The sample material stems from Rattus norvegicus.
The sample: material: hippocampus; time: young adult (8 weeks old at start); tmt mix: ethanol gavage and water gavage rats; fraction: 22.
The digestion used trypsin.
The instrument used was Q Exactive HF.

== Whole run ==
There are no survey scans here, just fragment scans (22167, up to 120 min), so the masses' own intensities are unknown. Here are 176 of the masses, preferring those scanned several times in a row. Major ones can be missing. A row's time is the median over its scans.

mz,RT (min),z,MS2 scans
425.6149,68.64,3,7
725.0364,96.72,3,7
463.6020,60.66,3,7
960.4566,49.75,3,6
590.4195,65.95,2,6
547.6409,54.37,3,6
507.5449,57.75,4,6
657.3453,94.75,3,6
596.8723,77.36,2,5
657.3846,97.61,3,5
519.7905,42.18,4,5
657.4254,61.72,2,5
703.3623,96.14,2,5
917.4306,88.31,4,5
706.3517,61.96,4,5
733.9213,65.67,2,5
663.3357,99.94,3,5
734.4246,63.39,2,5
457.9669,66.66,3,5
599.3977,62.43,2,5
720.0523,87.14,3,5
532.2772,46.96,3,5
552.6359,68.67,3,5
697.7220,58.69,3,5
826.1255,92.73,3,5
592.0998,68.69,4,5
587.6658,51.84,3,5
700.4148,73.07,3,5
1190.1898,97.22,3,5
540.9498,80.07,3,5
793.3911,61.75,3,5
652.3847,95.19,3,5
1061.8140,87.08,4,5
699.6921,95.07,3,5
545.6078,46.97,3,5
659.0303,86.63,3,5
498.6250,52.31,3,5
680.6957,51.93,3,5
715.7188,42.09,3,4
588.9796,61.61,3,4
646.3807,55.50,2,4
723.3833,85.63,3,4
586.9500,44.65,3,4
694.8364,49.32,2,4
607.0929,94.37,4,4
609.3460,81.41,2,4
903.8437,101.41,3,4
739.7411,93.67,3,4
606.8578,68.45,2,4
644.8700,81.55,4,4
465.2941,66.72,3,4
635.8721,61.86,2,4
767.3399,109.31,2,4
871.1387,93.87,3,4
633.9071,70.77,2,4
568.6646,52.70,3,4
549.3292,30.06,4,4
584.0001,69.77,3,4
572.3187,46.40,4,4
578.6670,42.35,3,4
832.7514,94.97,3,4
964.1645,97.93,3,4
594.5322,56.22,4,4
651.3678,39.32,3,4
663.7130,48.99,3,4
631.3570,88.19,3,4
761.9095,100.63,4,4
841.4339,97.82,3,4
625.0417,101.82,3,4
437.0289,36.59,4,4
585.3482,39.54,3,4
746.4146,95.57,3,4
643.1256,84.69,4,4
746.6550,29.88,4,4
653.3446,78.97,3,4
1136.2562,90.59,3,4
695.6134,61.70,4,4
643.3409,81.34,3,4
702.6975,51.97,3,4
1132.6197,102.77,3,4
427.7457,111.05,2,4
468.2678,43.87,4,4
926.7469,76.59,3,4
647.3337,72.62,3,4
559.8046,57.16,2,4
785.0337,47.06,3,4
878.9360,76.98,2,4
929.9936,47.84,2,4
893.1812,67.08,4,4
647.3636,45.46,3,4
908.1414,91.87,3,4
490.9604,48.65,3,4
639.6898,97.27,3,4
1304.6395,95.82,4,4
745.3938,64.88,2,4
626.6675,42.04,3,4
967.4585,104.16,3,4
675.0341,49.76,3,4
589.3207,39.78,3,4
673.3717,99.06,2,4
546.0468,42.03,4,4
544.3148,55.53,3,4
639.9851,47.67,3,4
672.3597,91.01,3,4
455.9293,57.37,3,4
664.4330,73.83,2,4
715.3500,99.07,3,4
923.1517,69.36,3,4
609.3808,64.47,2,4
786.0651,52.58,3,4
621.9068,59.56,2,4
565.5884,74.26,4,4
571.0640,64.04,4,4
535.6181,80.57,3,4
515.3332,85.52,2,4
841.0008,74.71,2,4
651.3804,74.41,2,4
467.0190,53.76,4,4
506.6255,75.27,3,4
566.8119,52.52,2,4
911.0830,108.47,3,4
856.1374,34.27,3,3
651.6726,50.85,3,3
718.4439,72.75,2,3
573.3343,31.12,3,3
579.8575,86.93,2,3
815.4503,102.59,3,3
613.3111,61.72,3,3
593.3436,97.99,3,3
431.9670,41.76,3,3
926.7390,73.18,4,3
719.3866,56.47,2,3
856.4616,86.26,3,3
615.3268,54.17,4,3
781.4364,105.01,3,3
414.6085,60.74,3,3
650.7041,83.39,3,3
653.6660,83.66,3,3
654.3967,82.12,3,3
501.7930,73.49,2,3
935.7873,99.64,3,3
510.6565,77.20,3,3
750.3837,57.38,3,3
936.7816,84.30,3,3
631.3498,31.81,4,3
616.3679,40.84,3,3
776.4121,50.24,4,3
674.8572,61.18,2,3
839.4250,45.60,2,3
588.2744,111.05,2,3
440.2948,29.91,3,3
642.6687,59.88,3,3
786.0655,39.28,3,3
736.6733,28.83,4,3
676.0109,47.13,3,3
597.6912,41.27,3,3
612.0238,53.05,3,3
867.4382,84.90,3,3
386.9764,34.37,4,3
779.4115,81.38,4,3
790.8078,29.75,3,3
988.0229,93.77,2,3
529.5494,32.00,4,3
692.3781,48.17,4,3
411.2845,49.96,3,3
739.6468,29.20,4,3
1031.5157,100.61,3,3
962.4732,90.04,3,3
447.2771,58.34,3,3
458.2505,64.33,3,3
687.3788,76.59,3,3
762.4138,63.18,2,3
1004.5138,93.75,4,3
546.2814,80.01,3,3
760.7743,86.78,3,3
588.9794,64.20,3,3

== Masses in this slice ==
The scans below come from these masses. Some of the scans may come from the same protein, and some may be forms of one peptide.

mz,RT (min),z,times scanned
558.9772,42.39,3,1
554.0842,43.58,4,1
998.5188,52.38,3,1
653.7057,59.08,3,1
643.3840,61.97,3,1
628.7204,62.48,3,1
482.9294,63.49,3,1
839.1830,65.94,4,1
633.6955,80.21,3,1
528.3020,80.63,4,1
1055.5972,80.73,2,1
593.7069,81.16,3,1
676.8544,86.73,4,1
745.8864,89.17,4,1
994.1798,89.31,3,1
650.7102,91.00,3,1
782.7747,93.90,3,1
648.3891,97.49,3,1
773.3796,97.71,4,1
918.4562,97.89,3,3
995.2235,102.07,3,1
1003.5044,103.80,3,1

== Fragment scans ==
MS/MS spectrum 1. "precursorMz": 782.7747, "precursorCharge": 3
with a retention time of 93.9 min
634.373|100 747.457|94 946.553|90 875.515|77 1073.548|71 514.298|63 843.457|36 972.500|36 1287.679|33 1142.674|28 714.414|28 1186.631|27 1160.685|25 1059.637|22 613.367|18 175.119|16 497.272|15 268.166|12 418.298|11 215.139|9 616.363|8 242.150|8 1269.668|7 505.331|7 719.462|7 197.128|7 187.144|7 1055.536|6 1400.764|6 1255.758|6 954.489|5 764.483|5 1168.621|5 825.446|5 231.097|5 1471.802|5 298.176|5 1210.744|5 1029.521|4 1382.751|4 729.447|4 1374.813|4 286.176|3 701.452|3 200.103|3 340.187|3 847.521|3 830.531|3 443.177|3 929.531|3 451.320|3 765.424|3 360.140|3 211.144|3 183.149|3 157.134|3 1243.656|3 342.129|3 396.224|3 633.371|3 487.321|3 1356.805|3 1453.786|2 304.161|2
Best candidate: [TMTpro]-LSEIQALTLTEETVPLER, 99%
Protein: Protein arginine methyltransferase NDUFAF7, mitochondrial (Ndufaf7, Q5XI79)
Matched peaks: 634.373 b3 | 747.457 b4 | 946.553 b6 | 875.515 b5 | 1073.548 y9 | 514.298 y4 | 843.457 y7 | 972.500 y8 | 1287.679 y11 | 1142.674 b8-H2O | 714.414 y6 | 1186.631 y10 | 1160.685 b8 | 1059.637 b7 | 613.367 y5 | 175.119 y1 | 497.272 y4-NH3 | 268.166 int. ALT-H2O | 418.298 b1 | 215.139 int. LT | 616.363 b3-H2O | 242.150 int. IQ | 1269.668 y11-H2O | 505.331 b2 | 719.462 a4 | 197.128 int. VP | 187.144 int. LT-CO | 1055.536 y9-H2O | 1400.764 y12 | 1255.758 b9-H2O | 954.489 y8-H2O | 1168.621 y10-H2O | 825.446 y7-H2O | 231.097 int. TE | 1471.802 y13 | 298.176 int. TVP | 1382.751 y12-H2O | 729.447 b4-H2O | 1374.813 b10 | 286.176 int. ALT | 200.103 int. QA | 340.187 int. PLE | 847.521 a5 | 929.531 b6-NH3 | 360.140 int. TEE | 211.144 int. PL | 183.149 int. PL-CO | 342.129 int. TEE-H2O | 487.321 b2-H2O | 1356.805 b10-H2O | 1453.786 y13-H2O | 304.161 y2

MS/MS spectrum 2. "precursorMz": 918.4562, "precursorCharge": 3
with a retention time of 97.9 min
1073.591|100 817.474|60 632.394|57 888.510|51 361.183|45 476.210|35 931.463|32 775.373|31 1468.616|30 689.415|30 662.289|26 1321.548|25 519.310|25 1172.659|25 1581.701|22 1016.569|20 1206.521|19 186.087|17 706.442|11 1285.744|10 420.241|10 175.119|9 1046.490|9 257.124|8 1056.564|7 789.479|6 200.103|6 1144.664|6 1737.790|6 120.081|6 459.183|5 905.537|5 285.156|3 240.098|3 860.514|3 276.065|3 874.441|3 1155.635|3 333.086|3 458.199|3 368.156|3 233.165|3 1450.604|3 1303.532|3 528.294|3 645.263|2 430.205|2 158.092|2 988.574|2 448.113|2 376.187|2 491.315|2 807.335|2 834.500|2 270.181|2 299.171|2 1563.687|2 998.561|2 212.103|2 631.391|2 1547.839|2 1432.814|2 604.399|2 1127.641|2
Best candidate: [TMTpro]-DVLGQAQGVLFDC[Carbamidomethyl]DGVLWN[Deamidated]GER, 99%
Protein: Chronophin (Pdxp, Q8VD52)
Matched peaks: 1073.591 b8 | 817.474 b5 | 632.394 b3 | 888.510 b6 | 361.183 y3 | 476.210 y4 | 931.463 y8 | 775.373 y6 | 1468.616 y12 | 689.415 b4 | 662.289 y5 | 1321.548 y11 | 519.310 b2 | 1172.659 b9 | 1581.701 y13 | 1016.569 b7 | 1206.521 y10 | 186.087 int. GQ | 1285.744 b10 | 420.241 b1 | 175.119 y1 | 1046.490 y9 | 257.124 int. GQA | 1056.564 b8-NH3 | 789.479 a5 | 200.103 int. QA | 1144.664 a9 | 1737.790 y15 | 120.081 imm F | 459.183 y4-NH3 | 285.156 int. QGV | 860.514 a6 | 276.065 int. DC[Carbamidomethyl] | 874.441 y7 | 1155.635 b9-NH3 | 333.086 int. C[Carbamidomethyl]DG | 458.199 y4-H2O | 1450.604 y12-H2O | 1303.532 y11-H2O | 645.263 y5-NH3 | 158.092 y1-NH3 | 988.574 a7 | 448.113 int. DC[Carbamidomethyl]DG | 376.187 int. LFD | 491.315 a2 | 270.181 int. VLG | 299.171 int. LGQ | 1563.687 y13-H2O | 998.561 b7-H2O | 1547.839 b12 | 1432.814 b11 | 604.399 a3

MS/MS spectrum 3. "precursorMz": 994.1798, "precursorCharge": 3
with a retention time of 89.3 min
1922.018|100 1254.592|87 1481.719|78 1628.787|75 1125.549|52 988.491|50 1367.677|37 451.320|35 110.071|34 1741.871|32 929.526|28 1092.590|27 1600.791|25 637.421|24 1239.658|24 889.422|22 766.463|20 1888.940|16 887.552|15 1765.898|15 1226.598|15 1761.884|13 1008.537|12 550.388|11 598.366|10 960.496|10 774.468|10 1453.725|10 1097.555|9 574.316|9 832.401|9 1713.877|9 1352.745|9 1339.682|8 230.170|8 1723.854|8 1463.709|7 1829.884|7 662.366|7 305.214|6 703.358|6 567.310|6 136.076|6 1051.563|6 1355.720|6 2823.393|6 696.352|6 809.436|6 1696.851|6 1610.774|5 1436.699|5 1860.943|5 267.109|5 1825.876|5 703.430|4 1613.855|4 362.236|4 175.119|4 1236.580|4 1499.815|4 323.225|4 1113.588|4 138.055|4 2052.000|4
Best candidate: [TMTpro]-GPDEEGVHEINFLFYYESVK[TMTpro], 99%
Protein: Trafficking protein particle complex subunit 8 (Trappc8, F1M9W9)
Matched peaks: 1254.592 b9 | 1481.719 b11 | 1628.787 b12 | 1125.549 b8 | 988.491 b7 | 1367.677 b10 | 451.320 y1 | 110.071 imm H | 1741.871 b13 | 929.526 y5 | 1092.590 y6 | 1600.791 a12 | 637.421 y3 | 1239.658 y7 | 889.422 b6 | 766.463 y4 | 1888.940 b14 | 1226.598 a9 | 550.388 y2 | 960.496 a7 | 1453.725 a11 | 1097.555 a8 | 574.316 b3 | 832.401 b5 | 1713.877 a13 | 1352.745 y8 | 1339.682 a10 | 1723.854 b13-H2O | 1463.709 b11-H2O | 305.214 tag ion | 703.358 b4 | 136.076 imm Y | 1610.774 b12-H2O | 1860.943 a14 | 267.109 int. HE | 1613.855 y10 | 362.236 b1 | 1236.580 b9-H2O | 1499.815 y9 | 2052.000 b15

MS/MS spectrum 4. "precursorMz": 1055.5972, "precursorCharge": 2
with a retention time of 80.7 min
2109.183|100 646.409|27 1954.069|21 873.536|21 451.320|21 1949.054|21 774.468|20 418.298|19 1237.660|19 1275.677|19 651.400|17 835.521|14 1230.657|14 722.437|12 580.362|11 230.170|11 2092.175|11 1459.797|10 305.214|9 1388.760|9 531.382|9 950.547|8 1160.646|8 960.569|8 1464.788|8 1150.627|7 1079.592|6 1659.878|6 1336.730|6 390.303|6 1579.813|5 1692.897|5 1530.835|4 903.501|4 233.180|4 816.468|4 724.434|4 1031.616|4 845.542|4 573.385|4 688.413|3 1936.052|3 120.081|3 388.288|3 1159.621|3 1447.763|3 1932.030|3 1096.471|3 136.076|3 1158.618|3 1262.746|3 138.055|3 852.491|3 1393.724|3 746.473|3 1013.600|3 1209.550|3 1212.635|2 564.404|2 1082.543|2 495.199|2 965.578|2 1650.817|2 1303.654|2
Best candidate: [TMTpro]-LLDQVSAEDLAAEK[TMTpro], 99%
Protein: Biliverdin reductase A (Blvra, P46844)
Matched peaks: 646.409 b3 | 873.536 b5 | 451.320 y1 | 774.468 b4 | 418.298 b1 | 1237.660 y9 | 1275.677 b9 | 651.400 y3 | 835.521 y5 | 722.437 y4 | 580.362 y2 | 1459.797 b11 | 305.214 tag ion | 1388.760 b10 | 531.382 b2 | 950.547 y6 | 1160.646 b8 | 960.569 b6 | 1464.788 y11 | 1150.627 y8 | 1079.592 y7 | 1659.878 b13 | 1336.730 y10 | 390.303 a1 | 1579.813 y12 | 1692.897 y13 | 1530.835 b12 | 845.542 a5 | 1447.763 y11-NH3 | 746.473 a4 | 1013.600 b7-H2O

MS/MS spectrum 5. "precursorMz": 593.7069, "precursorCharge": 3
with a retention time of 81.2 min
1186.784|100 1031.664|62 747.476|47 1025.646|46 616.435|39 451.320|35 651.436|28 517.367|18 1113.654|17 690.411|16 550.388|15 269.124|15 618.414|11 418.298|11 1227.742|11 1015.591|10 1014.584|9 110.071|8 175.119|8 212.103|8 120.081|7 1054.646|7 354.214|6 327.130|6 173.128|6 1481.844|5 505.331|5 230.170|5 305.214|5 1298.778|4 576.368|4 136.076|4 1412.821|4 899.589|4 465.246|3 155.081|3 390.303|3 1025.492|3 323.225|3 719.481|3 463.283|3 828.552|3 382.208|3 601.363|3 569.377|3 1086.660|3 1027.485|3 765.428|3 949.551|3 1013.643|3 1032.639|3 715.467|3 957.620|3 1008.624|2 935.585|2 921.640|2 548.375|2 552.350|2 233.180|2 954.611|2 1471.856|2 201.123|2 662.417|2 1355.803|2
Best candidate: [TMTpro]-IVVMPGGGITVK[TMTpro], 99%
Protein: Copper homeostasis protein cutC homolog (Cutc, A6JHD8)
Matched peaks: 747.476 b4 | 616.435 b3 | 451.320 y1 | 651.436 y3 | 517.367 b2 | 550.388 y2 | 269.124 int. PGGG | 418.298 b1 | 1015.591 b8 | 212.103 int. PGG | 305.214 tag ion | 390.303 a1 | 719.481 a4 | 382.208 int. PGGGI | 1032.639 y8 | 935.585 y7
Probable co-eluting peptide: [TMTpro]-SLLPLALR, 2+, precursor 593.90. Ions: 175.119 y1 | 505.331 b2 | 569.377 y5 | 618.414 b3 | 715.467 b4 | 828.552 b5 | 899.589 b6

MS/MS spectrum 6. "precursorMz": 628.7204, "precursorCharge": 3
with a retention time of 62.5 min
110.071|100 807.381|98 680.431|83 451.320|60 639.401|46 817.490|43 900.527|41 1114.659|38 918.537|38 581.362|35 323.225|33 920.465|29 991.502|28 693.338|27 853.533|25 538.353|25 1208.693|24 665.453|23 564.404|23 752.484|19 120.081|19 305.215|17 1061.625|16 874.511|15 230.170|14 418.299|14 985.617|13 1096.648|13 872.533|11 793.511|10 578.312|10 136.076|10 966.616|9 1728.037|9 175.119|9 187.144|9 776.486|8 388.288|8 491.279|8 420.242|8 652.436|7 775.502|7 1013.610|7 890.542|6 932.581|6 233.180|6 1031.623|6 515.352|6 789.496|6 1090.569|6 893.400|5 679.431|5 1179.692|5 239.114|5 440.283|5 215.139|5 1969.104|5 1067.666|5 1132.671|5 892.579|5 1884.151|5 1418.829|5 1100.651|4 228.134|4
Best candidate: [TMTpro]-LYVHTLTITSK[TMTpro], 99%
Protein: Phosphatidylinositol glycan anchor biosynthesis, class T (Pigt, A0A8I6GIH3)
Matched peaks: 110.071 imm H | 680.431 b3 | 451.320 y1 | 639.401 y3 | 817.490 b4 | 900.527 b5-H2O | 1114.659 b7-H2O | 918.537 b5 | 581.362 b2 | 853.533 y5 | 538.353 y2 | 752.484 y4 | 305.215 tag ion | 418.299 b1 | 136.076 imm Y | 966.616 y6 | 187.144 int. TL-CO | 652.436 a3 | 1013.610 b6-H2O | 890.542 a5 | 1031.623 b6 | 789.496 a4 | 239.114 int. HT | 215.139 int. TL | 1067.666 y7 | 1132.671 b7 | 1884.151 p

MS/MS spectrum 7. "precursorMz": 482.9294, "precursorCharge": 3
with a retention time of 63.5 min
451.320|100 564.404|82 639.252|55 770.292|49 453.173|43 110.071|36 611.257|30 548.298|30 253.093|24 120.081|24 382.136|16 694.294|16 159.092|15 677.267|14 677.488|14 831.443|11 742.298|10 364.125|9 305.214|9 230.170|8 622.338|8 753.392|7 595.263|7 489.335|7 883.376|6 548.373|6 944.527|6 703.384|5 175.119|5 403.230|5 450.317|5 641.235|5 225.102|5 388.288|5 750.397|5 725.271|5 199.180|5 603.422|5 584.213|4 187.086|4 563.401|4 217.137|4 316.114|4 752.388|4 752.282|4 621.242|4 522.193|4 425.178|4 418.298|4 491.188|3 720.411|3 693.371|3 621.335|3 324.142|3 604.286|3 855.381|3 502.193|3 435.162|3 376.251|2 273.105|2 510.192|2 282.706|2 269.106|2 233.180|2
Best candidate: HDEAWMILK[TMTpro], 99%
Protein: Synaptic vesicle glycoprotein 2B (Sv2b, Q63564) (or a close relative)
Matched peaks: 451.320 y1 | 564.404 y2 | 639.252 b5 | 770.292 b6 | 453.173 b4 | 110.071 imm H | 611.257 a5 | 253.093 b2 | 382.136 b3 | 159.092 imm W | 677.488 y3 | 742.298 a6 | 364.125 b3-H2O | 305.214 tag ion | 883.376 b7 | 316.114 int. DEA | 752.282 b6-H2O | 621.242 b5-H2O | 425.178 a4 | 855.381 a7 | 502.193 int. DEAW | 435.162 b4-H2O | 282.706 y2++

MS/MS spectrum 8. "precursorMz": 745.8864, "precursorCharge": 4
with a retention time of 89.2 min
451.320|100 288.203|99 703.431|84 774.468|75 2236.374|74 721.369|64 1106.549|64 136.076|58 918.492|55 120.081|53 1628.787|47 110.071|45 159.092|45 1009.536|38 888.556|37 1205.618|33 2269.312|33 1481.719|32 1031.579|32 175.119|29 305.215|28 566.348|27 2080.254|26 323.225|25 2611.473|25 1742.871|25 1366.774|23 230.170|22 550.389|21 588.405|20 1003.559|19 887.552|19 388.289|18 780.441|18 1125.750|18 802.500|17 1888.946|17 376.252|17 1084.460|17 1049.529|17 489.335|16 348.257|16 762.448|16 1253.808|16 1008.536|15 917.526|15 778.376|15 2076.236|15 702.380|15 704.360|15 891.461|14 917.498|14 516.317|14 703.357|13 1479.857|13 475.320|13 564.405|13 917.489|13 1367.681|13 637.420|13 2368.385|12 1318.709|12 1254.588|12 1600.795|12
Same neutral mass as scan 3, at another charge and at about the same time. The peaks in common include scan 3's b9, b10, b11, b12, b14, y1, y2 and y3.
Best candidate: [TMTpro]-GPDEEGVHEINFLFYYESVK[TMTpro], 90%
Protein: Trafficking protein particle complex subunit 8 (Trappc8, F1M9W9)
Matched peaks: 451.320 y1 | 136.076 imm Y | 120.081 imm F | 1628.787 b12 | 110.071 imm H | 1481.719 b11 | 305.215 tag ion | 550.389 y2 | 1888.946 b14 | 703.357 b4 | 1367.681 b10 | 637.420 y3 | 1254.588 b9 | 1600.795 a12
Probable co-eluting peptide: [TMTpro]-AIVDALPPPC[Carbamidomethyl]ESAC[Carbamidomethyl]ALPMDVDK[TMTpro], 4+, precursor 745.14. Ions: 489.335 b2 | 566.348 y2 | 588.405 b3 | 703.431 b4 | 774.468 b5 | 780.441 y4 | 887.552 b6 | 1008.536 y6

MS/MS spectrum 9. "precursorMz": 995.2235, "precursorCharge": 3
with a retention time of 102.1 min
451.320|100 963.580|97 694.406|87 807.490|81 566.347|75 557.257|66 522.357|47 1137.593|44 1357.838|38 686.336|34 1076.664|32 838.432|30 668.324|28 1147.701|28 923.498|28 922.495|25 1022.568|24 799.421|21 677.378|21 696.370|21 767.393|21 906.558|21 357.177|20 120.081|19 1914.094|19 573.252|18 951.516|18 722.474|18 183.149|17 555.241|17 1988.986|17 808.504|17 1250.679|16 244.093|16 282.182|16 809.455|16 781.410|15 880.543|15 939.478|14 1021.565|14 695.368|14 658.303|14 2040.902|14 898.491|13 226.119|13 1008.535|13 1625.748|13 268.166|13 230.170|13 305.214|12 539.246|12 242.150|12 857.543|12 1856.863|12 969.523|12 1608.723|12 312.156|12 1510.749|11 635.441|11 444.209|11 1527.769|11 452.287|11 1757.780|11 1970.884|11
Best candidate: ESLDQIIVATPGLSSDPIALGVLQDK[TMTpro], 99%
Protein: Ubiquitin-like 7 (Ubl7, A0A8I5ZWS3)
Matched peaks: 451.320 y1 | 963.580 y6 | 694.406 y3 | 807.490 y4 | 566.347 y2 | 557.257 int. PGLSSD | 1357.838 y10 | 686.336 b6 | 1076.664 y7 | 668.324 b6-H2O | 1147.701 y8 | 799.421 b7 | 677.378 y3-NH3 | 906.558 y5 | 357.177 int. LDQ | 1914.094 y16 | 573.252 b5 | 951.516 b9-H2O | 555.241 b5-H2O | 244.093 int. DQ | 282.182 int. PIA | 781.410 b7-H2O | 898.491 b8 | 268.166 int. PGL | 305.214 tag ion | 242.150 int. QI | 969.523 b9 | 312.156 b3-H2O | 444.209 int. SLDQ | 452.287 int. PIALG

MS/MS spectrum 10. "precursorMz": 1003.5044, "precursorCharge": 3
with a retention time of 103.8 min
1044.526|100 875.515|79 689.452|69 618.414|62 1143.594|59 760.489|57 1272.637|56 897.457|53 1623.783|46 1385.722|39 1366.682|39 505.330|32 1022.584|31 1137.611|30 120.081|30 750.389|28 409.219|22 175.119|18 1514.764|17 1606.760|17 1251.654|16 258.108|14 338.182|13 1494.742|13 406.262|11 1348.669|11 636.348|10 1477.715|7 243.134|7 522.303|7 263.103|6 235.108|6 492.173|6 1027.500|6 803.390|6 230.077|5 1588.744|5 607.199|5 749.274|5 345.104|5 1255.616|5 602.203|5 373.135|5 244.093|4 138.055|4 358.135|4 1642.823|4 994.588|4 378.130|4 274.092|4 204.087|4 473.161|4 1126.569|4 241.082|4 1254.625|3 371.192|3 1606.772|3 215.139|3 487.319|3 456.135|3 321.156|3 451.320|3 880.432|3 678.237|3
Best candidate: [TMTpro]-TVIAADFDNDQELEVFFNNIAYR, 99%
Protein: Cartilage acidic protein 1 (Crtac1, A0A096MJG4)
Matched peaks: 1044.526 y8 | 875.515 b6 | 689.452 b4 | 618.414 b3 | 1143.594 y9 | 760.489 b5 | 1272.637 y10 | 897.457 y7 | 1623.783 b12 | 1385.722 y11 | 1366.682 b10 | 505.330 b2 | 1022.584 b7 | 1137.611 b8 | 120.081 imm F | 750.389 y6 | 409.219 y3 | 175.119 y1 | 1514.764 y12 | 1606.760 b12-NH3 | 1251.654 b9 | 258.108 int. QE | 338.182 y2 | 1494.742 b11 | 406.262 b1 | 1348.669 b10-H2O | 636.348 y5 | 1477.715 b11-NH3 | 243.134 int. EL | 522.303 y4 | 263.103 int. DF | 235.108 int. AY | 492.173 int. DFDN | 1027.500 y8-NH3 | 230.077 int. DN | 345.104 int. DND | 1255.616 y10-NH3 | 373.135 int. DQE | 244.093 int. DQ | 358.135 int. NDQ | 1642.823 y13 | 994.588 a7 | 378.130 int. DFD | 473.161 int. DNDQ | 1126.569 y9-NH3 | 1254.625 y10-H2O | 371.192 int. QEL | 215.139 int. EL-CO | 487.319 b2-H2O | 321.156 y2-NH3 | 880.432 y7-NH3

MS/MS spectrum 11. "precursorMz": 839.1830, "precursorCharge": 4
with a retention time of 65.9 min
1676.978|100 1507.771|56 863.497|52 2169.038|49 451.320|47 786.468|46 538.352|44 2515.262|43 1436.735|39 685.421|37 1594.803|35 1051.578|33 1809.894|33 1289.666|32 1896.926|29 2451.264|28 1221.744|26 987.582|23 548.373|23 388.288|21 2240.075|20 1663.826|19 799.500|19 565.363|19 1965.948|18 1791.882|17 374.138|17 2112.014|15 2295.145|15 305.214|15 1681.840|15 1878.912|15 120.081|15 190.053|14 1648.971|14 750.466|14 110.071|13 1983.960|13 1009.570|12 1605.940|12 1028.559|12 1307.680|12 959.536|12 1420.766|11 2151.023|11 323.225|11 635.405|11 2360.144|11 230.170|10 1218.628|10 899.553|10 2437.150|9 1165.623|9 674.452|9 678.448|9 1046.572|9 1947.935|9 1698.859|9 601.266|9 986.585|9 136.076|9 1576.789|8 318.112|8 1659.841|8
Best candidate: [TMTpro]-LQREEEEAFASSQSSQGAQSLTFSK[TMTpro], 99%
Protein: RAB guanine nucleotide exchange factor 1 (Rabgef1, A0A8I6ABA8)
Matched peaks: 1507.771 b10 | 2169.038 b17 | 451.320 y1 | 786.468 y4 | 538.352 y2 | 1436.735 b9 | 685.421 y3 | 1594.803 b11 | 1809.894 b13 | 1289.666 b8 | 1896.926 b14 | 2240.075 b18 | 1663.826 b12-H2O | 1965.948 b15-H2O | 1791.882 b13-H2O | 2112.014 b16 | 305.214 tag ion | 1681.840 b12 | 1878.912 b14-H2O | 120.081 imm F | 1983.960 b15 | 2151.023 b17-H2O | 1218.628 b7 | 899.553 y5 | 2437.150 b20-H2O | 986.585 y6 | 1576.789 b11-H2O

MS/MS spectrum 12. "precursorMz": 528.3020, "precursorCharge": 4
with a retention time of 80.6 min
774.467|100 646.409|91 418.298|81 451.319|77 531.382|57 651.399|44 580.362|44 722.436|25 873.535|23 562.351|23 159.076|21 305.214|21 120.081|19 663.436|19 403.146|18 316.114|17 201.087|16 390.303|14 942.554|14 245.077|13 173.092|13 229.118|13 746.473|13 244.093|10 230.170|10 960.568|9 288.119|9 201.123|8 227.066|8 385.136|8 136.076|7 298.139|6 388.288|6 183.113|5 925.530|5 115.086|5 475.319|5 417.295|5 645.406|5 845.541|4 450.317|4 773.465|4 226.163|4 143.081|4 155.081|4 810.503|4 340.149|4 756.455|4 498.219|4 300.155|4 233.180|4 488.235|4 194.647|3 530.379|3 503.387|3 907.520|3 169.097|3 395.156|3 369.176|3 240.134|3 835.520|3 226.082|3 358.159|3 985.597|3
The same neutral mass as scan 4, in a different charge state and at about the same time. The peaks in common include scan 4's b4, b5, b6, y1, y2, y3, y4 and y5.
Best candidate: [TMTpro]-LLDQVSAEDLAAEK[TMTpro], 99%
Protein: Biliverdin reductase A (Blvra, P46844)
Matched peaks: 774.467 b4 | 646.409 b3 | 418.298 b1 | 451.319 y1 | 531.382 b2 | 651.399 y3 | 580.362 y2 | 722.436 y4 | 873.535 b5 | 562.351 y2-H2O | 159.076 int. SA | 305.214 tag ion | 403.146 int. SAED | 316.114 int. AED | 201.087 int. AE | 390.303 a1 | 942.554 b6-H2O | 245.077 int. ED | 173.092 int. AE-CO | 229.118 int. LD | 746.473 a4 | 244.093 int. DQ | 960.568 b6 | 288.119 int. SAE | 201.123 int. LD-CO | 227.066 int. ED-H2O | 115.086 int. AA-CO | 845.541 a5 | 226.163 y1++ | 143.081 int. AA | 340.149 int. EDL-H2O | 756.455 b4-H2O | 300.155 int. DLA | 503.387 a2 | 835.520 y5 | 358.159 int. EDL

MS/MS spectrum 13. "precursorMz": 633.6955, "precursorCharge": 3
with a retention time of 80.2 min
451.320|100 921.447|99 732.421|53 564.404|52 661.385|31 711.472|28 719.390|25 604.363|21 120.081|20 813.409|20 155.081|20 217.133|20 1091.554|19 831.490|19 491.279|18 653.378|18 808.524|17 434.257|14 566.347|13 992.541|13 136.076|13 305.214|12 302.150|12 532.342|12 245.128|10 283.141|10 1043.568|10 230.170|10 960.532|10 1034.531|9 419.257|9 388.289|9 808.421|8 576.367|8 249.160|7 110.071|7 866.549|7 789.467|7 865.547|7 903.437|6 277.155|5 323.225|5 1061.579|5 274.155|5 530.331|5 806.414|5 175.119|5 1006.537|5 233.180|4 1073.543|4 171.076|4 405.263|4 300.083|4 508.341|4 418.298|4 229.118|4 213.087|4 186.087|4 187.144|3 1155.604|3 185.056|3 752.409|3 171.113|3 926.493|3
Best candidate: [TMTpro]-EGIDSDIGPFIK[TMTpro], 99%
Protein: Tyrosine-protein kinase (Jak1, A6JRN2)
Matched peaks: 451.320 y1 | 921.447 b6 | 564.404 y2 | 711.472 y3 | 719.390 b4 | 604.363 b3 | 120.081 imm F | 155.081 int. GP | 217.133 int. PF-CO | 1091.554 b8 | 491.279 b2 | 808.524 y4 | 434.257 b1 | 305.214 tag ion | 302.150 int. GPF | 245.128 int. PF | 1034.531 b7 | 576.367 a3 | 866.549 y5 isotope | 865.547 y5 | 903.437 b6-H2O | 806.414 b5 | 1006.537 a7 | 1073.543 b8-H2O | 229.118 int. ID | 171.113 int. GI

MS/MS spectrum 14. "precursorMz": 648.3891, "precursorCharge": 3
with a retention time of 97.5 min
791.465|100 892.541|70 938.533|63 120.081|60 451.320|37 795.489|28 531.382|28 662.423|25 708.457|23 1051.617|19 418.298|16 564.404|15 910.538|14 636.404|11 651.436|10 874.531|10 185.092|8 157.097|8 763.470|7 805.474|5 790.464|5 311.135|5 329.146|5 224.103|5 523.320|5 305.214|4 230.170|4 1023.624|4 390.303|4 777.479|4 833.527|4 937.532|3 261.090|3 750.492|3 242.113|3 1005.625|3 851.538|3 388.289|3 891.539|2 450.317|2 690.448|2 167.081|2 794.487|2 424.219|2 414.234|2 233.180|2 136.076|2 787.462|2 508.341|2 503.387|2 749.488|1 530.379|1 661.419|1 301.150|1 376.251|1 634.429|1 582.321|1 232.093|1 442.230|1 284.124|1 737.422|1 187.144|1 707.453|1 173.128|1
Best candidate: [TMTpro]-LIMEFLPSGSLK[TMTpro], 99%
Protein: Tyrosine-protein kinase (Jak1, A6JRN2)
Matched peaks: 791.465 b4 | 892.541 y6 | 938.533 b5 | 120.081 imm F | 451.320 y1 | 795.489 y5 | 531.382 b2 | 662.423 b3 | 708.457 y4 | 1051.617 b6 | 418.298 b1 | 564.404 y2 | 910.538 a5 | 651.436 y3 | 874.531 y6-H2O | 185.092 int. PS | 157.097 int. PS-CO | 763.470 a4 | 329.146 int. PSGS | 224.103 int. PSG-H2O | 305.214 tag ion | 1023.624 a6 | 390.303 a1 | 777.479 y5-H2O | 261.090 int. ME | 242.113 int. PSG | 1005.625 y7 | 690.448 y4-H2O | 167.081 int. PS-H2O | 503.387 a2 | 634.429 a3 | 232.093 int. SGS | 442.230 int. PSGSL

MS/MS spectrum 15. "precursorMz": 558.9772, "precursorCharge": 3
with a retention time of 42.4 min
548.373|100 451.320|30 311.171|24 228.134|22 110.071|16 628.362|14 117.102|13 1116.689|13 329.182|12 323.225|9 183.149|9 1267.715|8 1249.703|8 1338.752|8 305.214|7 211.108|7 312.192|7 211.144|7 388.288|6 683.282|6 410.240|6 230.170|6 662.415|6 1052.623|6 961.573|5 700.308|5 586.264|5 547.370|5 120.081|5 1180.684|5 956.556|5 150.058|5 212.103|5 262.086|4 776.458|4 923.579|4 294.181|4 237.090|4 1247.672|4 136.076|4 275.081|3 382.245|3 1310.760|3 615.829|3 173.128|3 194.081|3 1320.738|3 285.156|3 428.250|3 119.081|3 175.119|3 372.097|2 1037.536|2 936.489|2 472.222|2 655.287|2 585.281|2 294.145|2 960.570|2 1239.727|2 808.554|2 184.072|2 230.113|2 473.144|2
Best candidate: VQTVPLTC[Carbamidomethyl]NNPK[TMTpro], 99%
Protein: Alpha-1-inhibitor 3 (A1i3, P14046) (or a close relative)
Matched peaks: 548.373 y2 | 451.320 y1 | 311.171 b3-H2O | 228.134 b2 | 329.182 b3 | 183.149 int. PL-CO | 305.214 tag ion | 211.108 b2-NH3 | 312.192 int. PLT | 211.144 int. PL | 410.240 b4-H2O | 662.415 y3 | 700.308 int. PLTC[Carbamidomethyl]NN | 586.264 int. PLTC[Carbamidomethyl]N | 212.103 int. NP | 262.086 int. TC[Carbamidomethyl] | 776.458 y4 | 294.181 int. PLT-H2O | 1247.672 y8 | 275.081 int. C[Carbamidomethyl]N | 615.829 y8-NH3++ | 428.250 b4 | 1037.536 y6 | 936.489 y5 | 472.222 int. PLTC[Carbamidomethyl] | 230.113 int. QT

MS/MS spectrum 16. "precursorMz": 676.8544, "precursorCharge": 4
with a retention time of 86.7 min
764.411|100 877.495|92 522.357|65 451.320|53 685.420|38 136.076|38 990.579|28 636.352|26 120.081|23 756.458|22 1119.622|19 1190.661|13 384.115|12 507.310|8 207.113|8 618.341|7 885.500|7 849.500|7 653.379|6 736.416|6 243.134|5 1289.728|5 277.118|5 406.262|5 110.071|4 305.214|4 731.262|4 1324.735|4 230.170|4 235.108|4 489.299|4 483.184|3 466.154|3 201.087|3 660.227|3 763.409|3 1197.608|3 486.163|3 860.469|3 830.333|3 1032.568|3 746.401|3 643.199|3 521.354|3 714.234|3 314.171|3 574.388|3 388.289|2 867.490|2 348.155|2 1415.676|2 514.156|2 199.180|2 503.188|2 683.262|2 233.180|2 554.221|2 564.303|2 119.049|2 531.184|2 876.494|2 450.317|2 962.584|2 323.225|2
Best candidate: [TMTpro]-TTEQLIEAVNN[Ammonia-loss]GDFEAYAK[TMTpro], 35% or [TMTpro]-TTEQLIEAVN[Ammonia-loss]NGDFEAYAK[TMTpro], 35%
Protein: Calcium/calmodulin-dependent protein kinase type II subunit beta (Camk2b, P08413), if the peptide is right
Matched peaks under the best match: 764.411 b4 | 877.495 b5 | 522.357 y2 | 451.320 y1 | 685.420 y3 | 136.076 imm Y | 990.579 b6 | 636.352 b3 | 120.081 imm F | 756.458 y4 | 1119.622 b7 | 1190.661 b8 | 384.115 int. NN[Ammonia-loss]GD | 507.310 b2 | 207.113 int. AY-CO | 618.341 b3-H2O | 885.500 y5 | 849.500 a5 | 736.416 a4 | 243.134 int. IE | 1289.728 b9 | 277.118 int. FE | 406.262 b1 | 305.214 tag ion | 235.108 int. AY | 489.299 b2-H2O | 201.087 int. EA | 860.469 b5-NH3 | 1032.568 y6 | 746.401 b4-H2O | 314.171 int. IEA | 867.490 y5-H2O | 348.155 int. FEA | 1415.676 y10 | 962.584 a6

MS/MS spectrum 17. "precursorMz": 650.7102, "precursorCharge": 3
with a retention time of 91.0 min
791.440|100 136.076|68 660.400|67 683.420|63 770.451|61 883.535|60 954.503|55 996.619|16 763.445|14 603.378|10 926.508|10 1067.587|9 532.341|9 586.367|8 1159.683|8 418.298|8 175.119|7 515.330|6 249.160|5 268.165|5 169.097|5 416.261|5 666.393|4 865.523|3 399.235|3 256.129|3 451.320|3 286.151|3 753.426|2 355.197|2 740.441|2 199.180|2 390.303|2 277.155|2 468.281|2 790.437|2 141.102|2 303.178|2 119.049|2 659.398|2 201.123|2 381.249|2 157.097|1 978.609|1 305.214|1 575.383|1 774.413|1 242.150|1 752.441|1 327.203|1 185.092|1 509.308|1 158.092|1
Best candidate: [TMTpro]-INAGMYILSPAVLQR, 99%
Protein: Mannose-1-phosphate guanylyltransferase catalytic subunit beta (Gmppb, A6I329)
Matched peaks: 791.440 b5 | 136.076 imm Y | 660.400 b4 | 683.420 y6 | 770.451 y7 | 883.535 y8 | 954.503 b6 | 996.619 y9 | 763.445 a5 | 603.378 b3 | 926.508 a6 | 1067.587 b7 | 532.341 b2 | 586.367 y5 | 1159.683 y10 | 418.298 b1 | 175.119 y1 | 515.330 y4 | 249.160 int. YI-CO | 268.165 int. PAV | 169.097 int. PA | 416.261 y3 | 666.393 y6-NH3 | 865.523 y8-H2O | 399.235 y3-NH3 | 256.129 int. SPA | 286.151 y2-NH3 | 753.426 y7-NH3 | 355.197 int. SPAV | 390.303 a1 | 277.155 int. YI | 141.102 int. PA-CO | 303.178 y2 | 201.123 int. LS | 381.249 int. PAVL | 157.097 int. SP-CO | 978.609 y9-H2O | 305.214 tag ion | 575.383 a3 | 774.413 b5-NH3 | 242.150 int. LQ | 752.441 y7-H2O | 185.092 int. SP | 509.308 int. PAVLQ | 158.092 y1-NH3

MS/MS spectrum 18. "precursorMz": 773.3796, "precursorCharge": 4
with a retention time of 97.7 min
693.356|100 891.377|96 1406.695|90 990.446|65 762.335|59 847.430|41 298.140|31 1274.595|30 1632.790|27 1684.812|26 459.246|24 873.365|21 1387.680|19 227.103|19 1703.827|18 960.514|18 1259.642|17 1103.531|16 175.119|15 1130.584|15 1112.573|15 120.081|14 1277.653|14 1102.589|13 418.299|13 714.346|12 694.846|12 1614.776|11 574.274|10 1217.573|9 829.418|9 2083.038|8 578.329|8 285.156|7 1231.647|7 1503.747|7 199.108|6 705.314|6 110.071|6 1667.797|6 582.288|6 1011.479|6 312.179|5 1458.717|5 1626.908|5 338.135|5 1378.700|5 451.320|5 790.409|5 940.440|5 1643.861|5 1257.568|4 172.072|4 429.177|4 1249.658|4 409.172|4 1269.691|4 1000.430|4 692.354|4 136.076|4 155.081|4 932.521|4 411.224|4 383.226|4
Best candidate: [TMTpro]-IC[Carbamidomethyl]DPGLT[Dehydrated]SFEPEALGNLVEGMDFHR, 45% or [TMTpro]-IC[Carbamidomethyl]DPGLTS[Dehydrated]FEPEALGNLVEGMDFHR, 45%
Protein: Calcium/calmodulin-dependent protein kinase type II subunit beta (Camk2b, P08413)
Matched peaks under the best match: 693.356 b3 | 891.377 y7 | 1406.695 b10 | 990.446 y8 | 762.335 y6 | 847.430 b5 | 298.140 int. PEA | 1274.595 y11 | 1632.790 b12 | 1684.812 y15 | 459.246 y3 | 873.365 y7-H2O | 1387.680 y12 | 227.103 int. EP | 1703.827 b13 | 960.514 b6 | 1259.642 b9-H2O | 1103.531 y9 | 175.119 y1 | 1130.584 b8 | 1112.573 b8-H2O | 120.081 imm F | 1277.653 b9 | 1102.589 a8 | 418.299 b1 | 1614.776 b12-H2O | 574.274 y4 | 1217.573 y10 | 829.418 b5-H2O | 2083.038 b17-H2O | 578.329 b2 | 285.156 int. LGN | 1503.747 b11 | 199.108 int. EP-CO | 705.314 y5 | 110.071 imm H | 1667.797 y15-NH3 | 582.288 int. PEALGN | 312.179 y2 | 1458.717 y13 | 1378.700 a10 | 790.409 b4 | 1257.568 y11-NH3 | 172.072 int. GN | 1249.658 a9 | 155.081 int. PG | 932.521 a6 | 411.224 int. PEAL

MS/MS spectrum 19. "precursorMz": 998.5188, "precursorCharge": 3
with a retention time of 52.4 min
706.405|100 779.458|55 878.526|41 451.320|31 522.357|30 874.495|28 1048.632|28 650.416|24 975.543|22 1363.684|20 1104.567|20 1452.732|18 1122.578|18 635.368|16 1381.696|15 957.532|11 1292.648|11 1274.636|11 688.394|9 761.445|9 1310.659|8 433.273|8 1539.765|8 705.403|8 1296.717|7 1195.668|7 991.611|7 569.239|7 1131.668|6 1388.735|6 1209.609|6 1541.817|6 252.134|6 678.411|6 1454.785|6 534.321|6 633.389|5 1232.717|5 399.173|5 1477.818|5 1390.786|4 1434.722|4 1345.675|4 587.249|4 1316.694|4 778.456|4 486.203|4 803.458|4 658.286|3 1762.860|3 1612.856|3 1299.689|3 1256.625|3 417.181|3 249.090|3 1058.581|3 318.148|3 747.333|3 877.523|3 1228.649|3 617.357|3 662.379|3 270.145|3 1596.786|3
Best candidate: [TMTpro]-QTTAPATM[Oxidation]STAASGTTM[Oxidation]GLVEQAK[TMTpro], 99%
Protein: Calcium/calmodulin-dependent protein kinase type II subunit beta (Camk2b, P08413)
Matched peaks: 706.405 b4 | 779.458 y4 | 878.526 y5 | 451.320 y1 | 522.357 y2 | 874.495 b6 | 1048.632 y7 | 650.416 y3 | 975.543 b7 | 1363.684 b11-H2O | 1104.567 b8-H2O | 1452.732 b12 | 1122.578 b8 | 635.368 b3 | 1381.696 b11 | 957.532 b7-H2O | 1292.648 b10-H2O | 688.394 b4-H2O | 761.445 y4-H2O | 1310.659 b10 | 433.273 b1 | 1539.765 b13 | 1296.717 y9 | 1195.668 y8 | 991.611 y6 | 1131.668 y8-CH4SO | 1388.735 b12-CH4SO | 1209.609 b9 | 1541.817 y12 | 252.134 int. TAP-H2O | 678.411 a4 | 1454.785 y11 | 534.321 b2 | 633.389 y3-NH3 | 1232.717 y9-CH4SO | 1477.818 y12-CH4SO | 1390.786 y11-CH4SO | 1434.722 b12-H2O | 803.458 b5 | 1612.856 y13 | 417.181 int. PATM[Oxidation] | 249.090 int. TM[Oxidation] | 1058.581 b8-CH4SO | 318.148 int. M[Oxidation]GL | 617.357 b3-H2O | 270.145 int. TAP | 1596.786 b14

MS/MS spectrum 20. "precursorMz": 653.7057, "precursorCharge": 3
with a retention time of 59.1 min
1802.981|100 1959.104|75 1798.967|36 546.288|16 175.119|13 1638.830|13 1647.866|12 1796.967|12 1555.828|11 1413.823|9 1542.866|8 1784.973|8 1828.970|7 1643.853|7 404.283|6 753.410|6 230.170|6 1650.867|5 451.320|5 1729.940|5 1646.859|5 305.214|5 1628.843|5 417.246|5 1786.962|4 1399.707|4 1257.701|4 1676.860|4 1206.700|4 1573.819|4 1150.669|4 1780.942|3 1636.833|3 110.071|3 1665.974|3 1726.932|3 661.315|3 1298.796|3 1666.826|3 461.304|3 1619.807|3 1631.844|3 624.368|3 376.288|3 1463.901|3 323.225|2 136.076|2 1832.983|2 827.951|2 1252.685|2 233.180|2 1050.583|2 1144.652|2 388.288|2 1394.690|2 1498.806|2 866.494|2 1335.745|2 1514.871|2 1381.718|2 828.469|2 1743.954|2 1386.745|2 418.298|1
Best candidate: [TMTpro]-VGYELK[TMTpro]DEIER, 99%
Protein: U4/U6 small nuclear ribonucleoprotein Prp31 (Prpf31, A6KS26)
Matched peaks: 1959.104 p | 546.288 y4 | 175.119 y1 | 1555.828 y10 | 1413.823 b7 | 1542.866 b8 | 404.283 b1 | 753.410 b4 | 305.214 tag ion | 417.246 y3 | 1206.700 y7 | 661.315 y5 | 1298.796 b6 | 461.304 b2 | 624.368 b3 | 376.288 a1 | 136.076 imm Y | 1498.806 y9 | 866.494 b5 | 1335.745 y8 | 1514.871 a8

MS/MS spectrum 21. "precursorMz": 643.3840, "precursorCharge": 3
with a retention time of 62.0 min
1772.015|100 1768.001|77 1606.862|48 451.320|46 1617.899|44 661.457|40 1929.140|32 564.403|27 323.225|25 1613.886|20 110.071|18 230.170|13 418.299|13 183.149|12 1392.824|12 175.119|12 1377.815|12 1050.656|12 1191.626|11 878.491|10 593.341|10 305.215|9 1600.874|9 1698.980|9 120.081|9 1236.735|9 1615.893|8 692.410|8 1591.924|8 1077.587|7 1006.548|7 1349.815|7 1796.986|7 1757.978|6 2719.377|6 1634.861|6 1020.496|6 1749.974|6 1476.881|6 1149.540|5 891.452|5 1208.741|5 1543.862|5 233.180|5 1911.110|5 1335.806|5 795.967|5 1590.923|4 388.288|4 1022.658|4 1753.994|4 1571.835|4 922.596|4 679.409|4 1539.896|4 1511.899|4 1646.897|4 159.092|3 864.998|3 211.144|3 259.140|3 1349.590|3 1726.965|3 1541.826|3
Best candidate: [TMTpro]-K[TMTpro]NAQWVGFITR, 99%
Protein: Acid ceramidase (Asah1, Q6P7S1)
Matched peaks: 1392.824 b7 | 175.119 y1 | 1050.656 b4 | 1191.626 y10 | 878.491 y7 | 593.341 y5 | 305.215 tag ion | 120.081 imm F | 1236.735 b5 | 692.410 y6 | 1077.587 y9 | 1006.548 y8 | 1208.741 a5 | 1335.806 b6 | 1022.658 a4 | 922.596 b3 | 1539.896 b8 | 1511.899 a8 | 159.092 imm W | 259.140 y2-NH3

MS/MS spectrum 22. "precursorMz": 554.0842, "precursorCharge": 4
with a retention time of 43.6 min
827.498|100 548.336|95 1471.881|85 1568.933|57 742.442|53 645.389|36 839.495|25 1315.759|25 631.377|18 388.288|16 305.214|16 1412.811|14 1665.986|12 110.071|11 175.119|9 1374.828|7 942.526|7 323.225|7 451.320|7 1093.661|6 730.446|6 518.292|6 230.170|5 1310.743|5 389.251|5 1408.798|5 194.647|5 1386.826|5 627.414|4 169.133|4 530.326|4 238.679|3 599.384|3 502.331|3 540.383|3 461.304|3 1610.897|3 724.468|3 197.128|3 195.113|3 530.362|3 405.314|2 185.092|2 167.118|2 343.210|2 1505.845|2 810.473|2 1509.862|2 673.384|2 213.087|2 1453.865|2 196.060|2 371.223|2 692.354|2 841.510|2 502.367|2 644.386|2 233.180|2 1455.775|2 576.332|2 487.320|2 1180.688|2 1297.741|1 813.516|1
Best candidate: K[TMTpro]DPPPK[TMTpro]DPVIETIR, 85% or [TMTpro]-KDPPPK[TMTpro]DPVIETIR, 10%
Protein: Alpha-1-inhibitor 3 (A1i3, P14046) (or a close relative)
Matched peaks under the best match: 827.498 y7 | 548.336 b2 | 1471.881 y10 | 1568.933 y11 | 742.442 b4 | 645.389 b3 | 839.495 b5 | 631.377 y5 | 305.214 tag ion | 1665.986 y12 | 175.119 y1 | 1374.828 y9 | 942.526 y8 | 730.446 y6 | 518.292 y4 | 389.251 y3 | 1386.826 b7 | 627.414 int. PPK[TMTpro] | 169.133 int. PV-CO | 530.326 b2-H2O | 724.468 int. PPPK[TMTpro] | 197.128 int. PV | 195.113 int. PP | 530.362 int. PK[TMTpro] | 405.314 a1 | 185.092 int. DP-CO | 167.118 int. PP-CO | 810.473 y7-NH3 | 213.087 int. DP | 1453.865 y10-H2O | 841.510 int. PK[TMTpro]DPV | 502.367 int. PK[TMTpro]-CO

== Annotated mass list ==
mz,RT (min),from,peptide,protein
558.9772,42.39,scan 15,VQTVPLTC[Carbamidomethyl]NNPK[TMTpro],A1i3 (or a close relative)
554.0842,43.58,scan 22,K[TMTpro]DPPPK[TMTpro]DPVIETIR (site uncertain),A1i3 (or a close relative)
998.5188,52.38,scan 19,[TMTpro]-QTTAPATM[Oxidation]STAASGTTM[Oxidation]GLVEQAK[TMTpro],Camk2b
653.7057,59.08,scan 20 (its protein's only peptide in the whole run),[TMTpro]-VGYELK[TMTpro]DEIER,Prpf31 (rests on one peptide)
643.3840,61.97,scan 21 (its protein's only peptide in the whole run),[TMTpro]-K[TMTpro]NAQWVGFITR,Asah1 (rests on one peptide)
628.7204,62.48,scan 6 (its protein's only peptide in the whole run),[TMTpro]-LYVHTLTITSK[TMTpro],Pigt (rests on one peptide)
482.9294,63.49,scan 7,HDEAWMILK[TMTpro],Sv2b (or a close relative)
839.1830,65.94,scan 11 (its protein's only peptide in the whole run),[TMTpro]-LQREEEEAFASSQSSQGAQSLTFSK[TMTpro],Rabgef1 (rests on one peptide)
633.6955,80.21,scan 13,[TMTpro]-EGIDSDIGPFIK[TMTpro],Jak1
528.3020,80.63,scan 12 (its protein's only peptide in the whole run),[TMTpro]-LLDQVSAEDLAAEK[TMTpro],Blvra (rests on one peptide)
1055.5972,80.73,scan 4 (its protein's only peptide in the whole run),[TMTpro]-LLDQVSAEDLAAEK[TMTpro],Blvra (rests on one peptide)
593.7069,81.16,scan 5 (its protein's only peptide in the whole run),[TMTpro]-IVVMPGGGITVK[TMTpro],Cutc (rests on one peptide)
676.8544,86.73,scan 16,[TMTpro]-TTEQLIEAVNN[Ammonia-loss]GDFEAYAK[TMTpro] (only a guess),"Camk2b, if the peptide is right"
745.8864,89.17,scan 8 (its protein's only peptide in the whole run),[TMTpro]-GPDEEGVHEINFLFYYESVK[TMTpro],Trappc8 (rests on one peptide)
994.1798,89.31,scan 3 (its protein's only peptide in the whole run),[TMTpro]-GPDEEGVHEINFLFYYESVK[TMTpro],Trappc8 (rests on one peptide)
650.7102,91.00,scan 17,[TMTpro]-INAGMYILSPAVLQR,Gmppb
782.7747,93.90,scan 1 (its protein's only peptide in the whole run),[TMTpro]-LSEIQALTLTEETVPLER,Ndufaf7 (rests on one peptide)
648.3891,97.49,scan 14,[TMTpro]-LIMEFLPSGSLK[TMTpro],Jak1
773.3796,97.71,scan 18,[TMTpro]-IC[Carbamidomethyl]DPGLT[Dehydrated]SFEPEALGNLVEGMDFHR (site uncertain),Camk2b
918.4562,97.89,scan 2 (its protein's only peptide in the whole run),[TMTpro]-DVLGQAQGVLFDC[Carbamidomethyl]DGVLWN[Deamidated]GER,Pdxp (rests on one peptide)
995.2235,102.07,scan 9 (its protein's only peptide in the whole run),ESLDQIIVATPGLSSDPIALGVLQDK[TMTpro],Ubl7 (rests on one peptide)
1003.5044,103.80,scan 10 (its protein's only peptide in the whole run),[TMTpro]-TVIAADFDNDQELEVFFNNIAYR,Crtac1 (rests on one peptide)

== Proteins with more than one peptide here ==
- Scans 13 and 14: 2 peptides of Tyrosine-protein kinase (Jak1, A6JRN2). These scans cover residues 724-735 and 953-964 of its 1153 residues.
- Scans 15 and 22: 2 peptides of Alpha-1-inhibitor 3 (A1i3, P14046). These scans cover residues 722-735 and 1348-1359 of its 1477 residues. Each could also come from a close relative.
- Scans 18 and 19: 2 peptides of Calcium/calmodulin-dependent protein kinase type II subunit beta (Camk2b, P08413). These scans cover residues 319-342 and 436-460 of its 542 residues. Scan 16 may belong here too.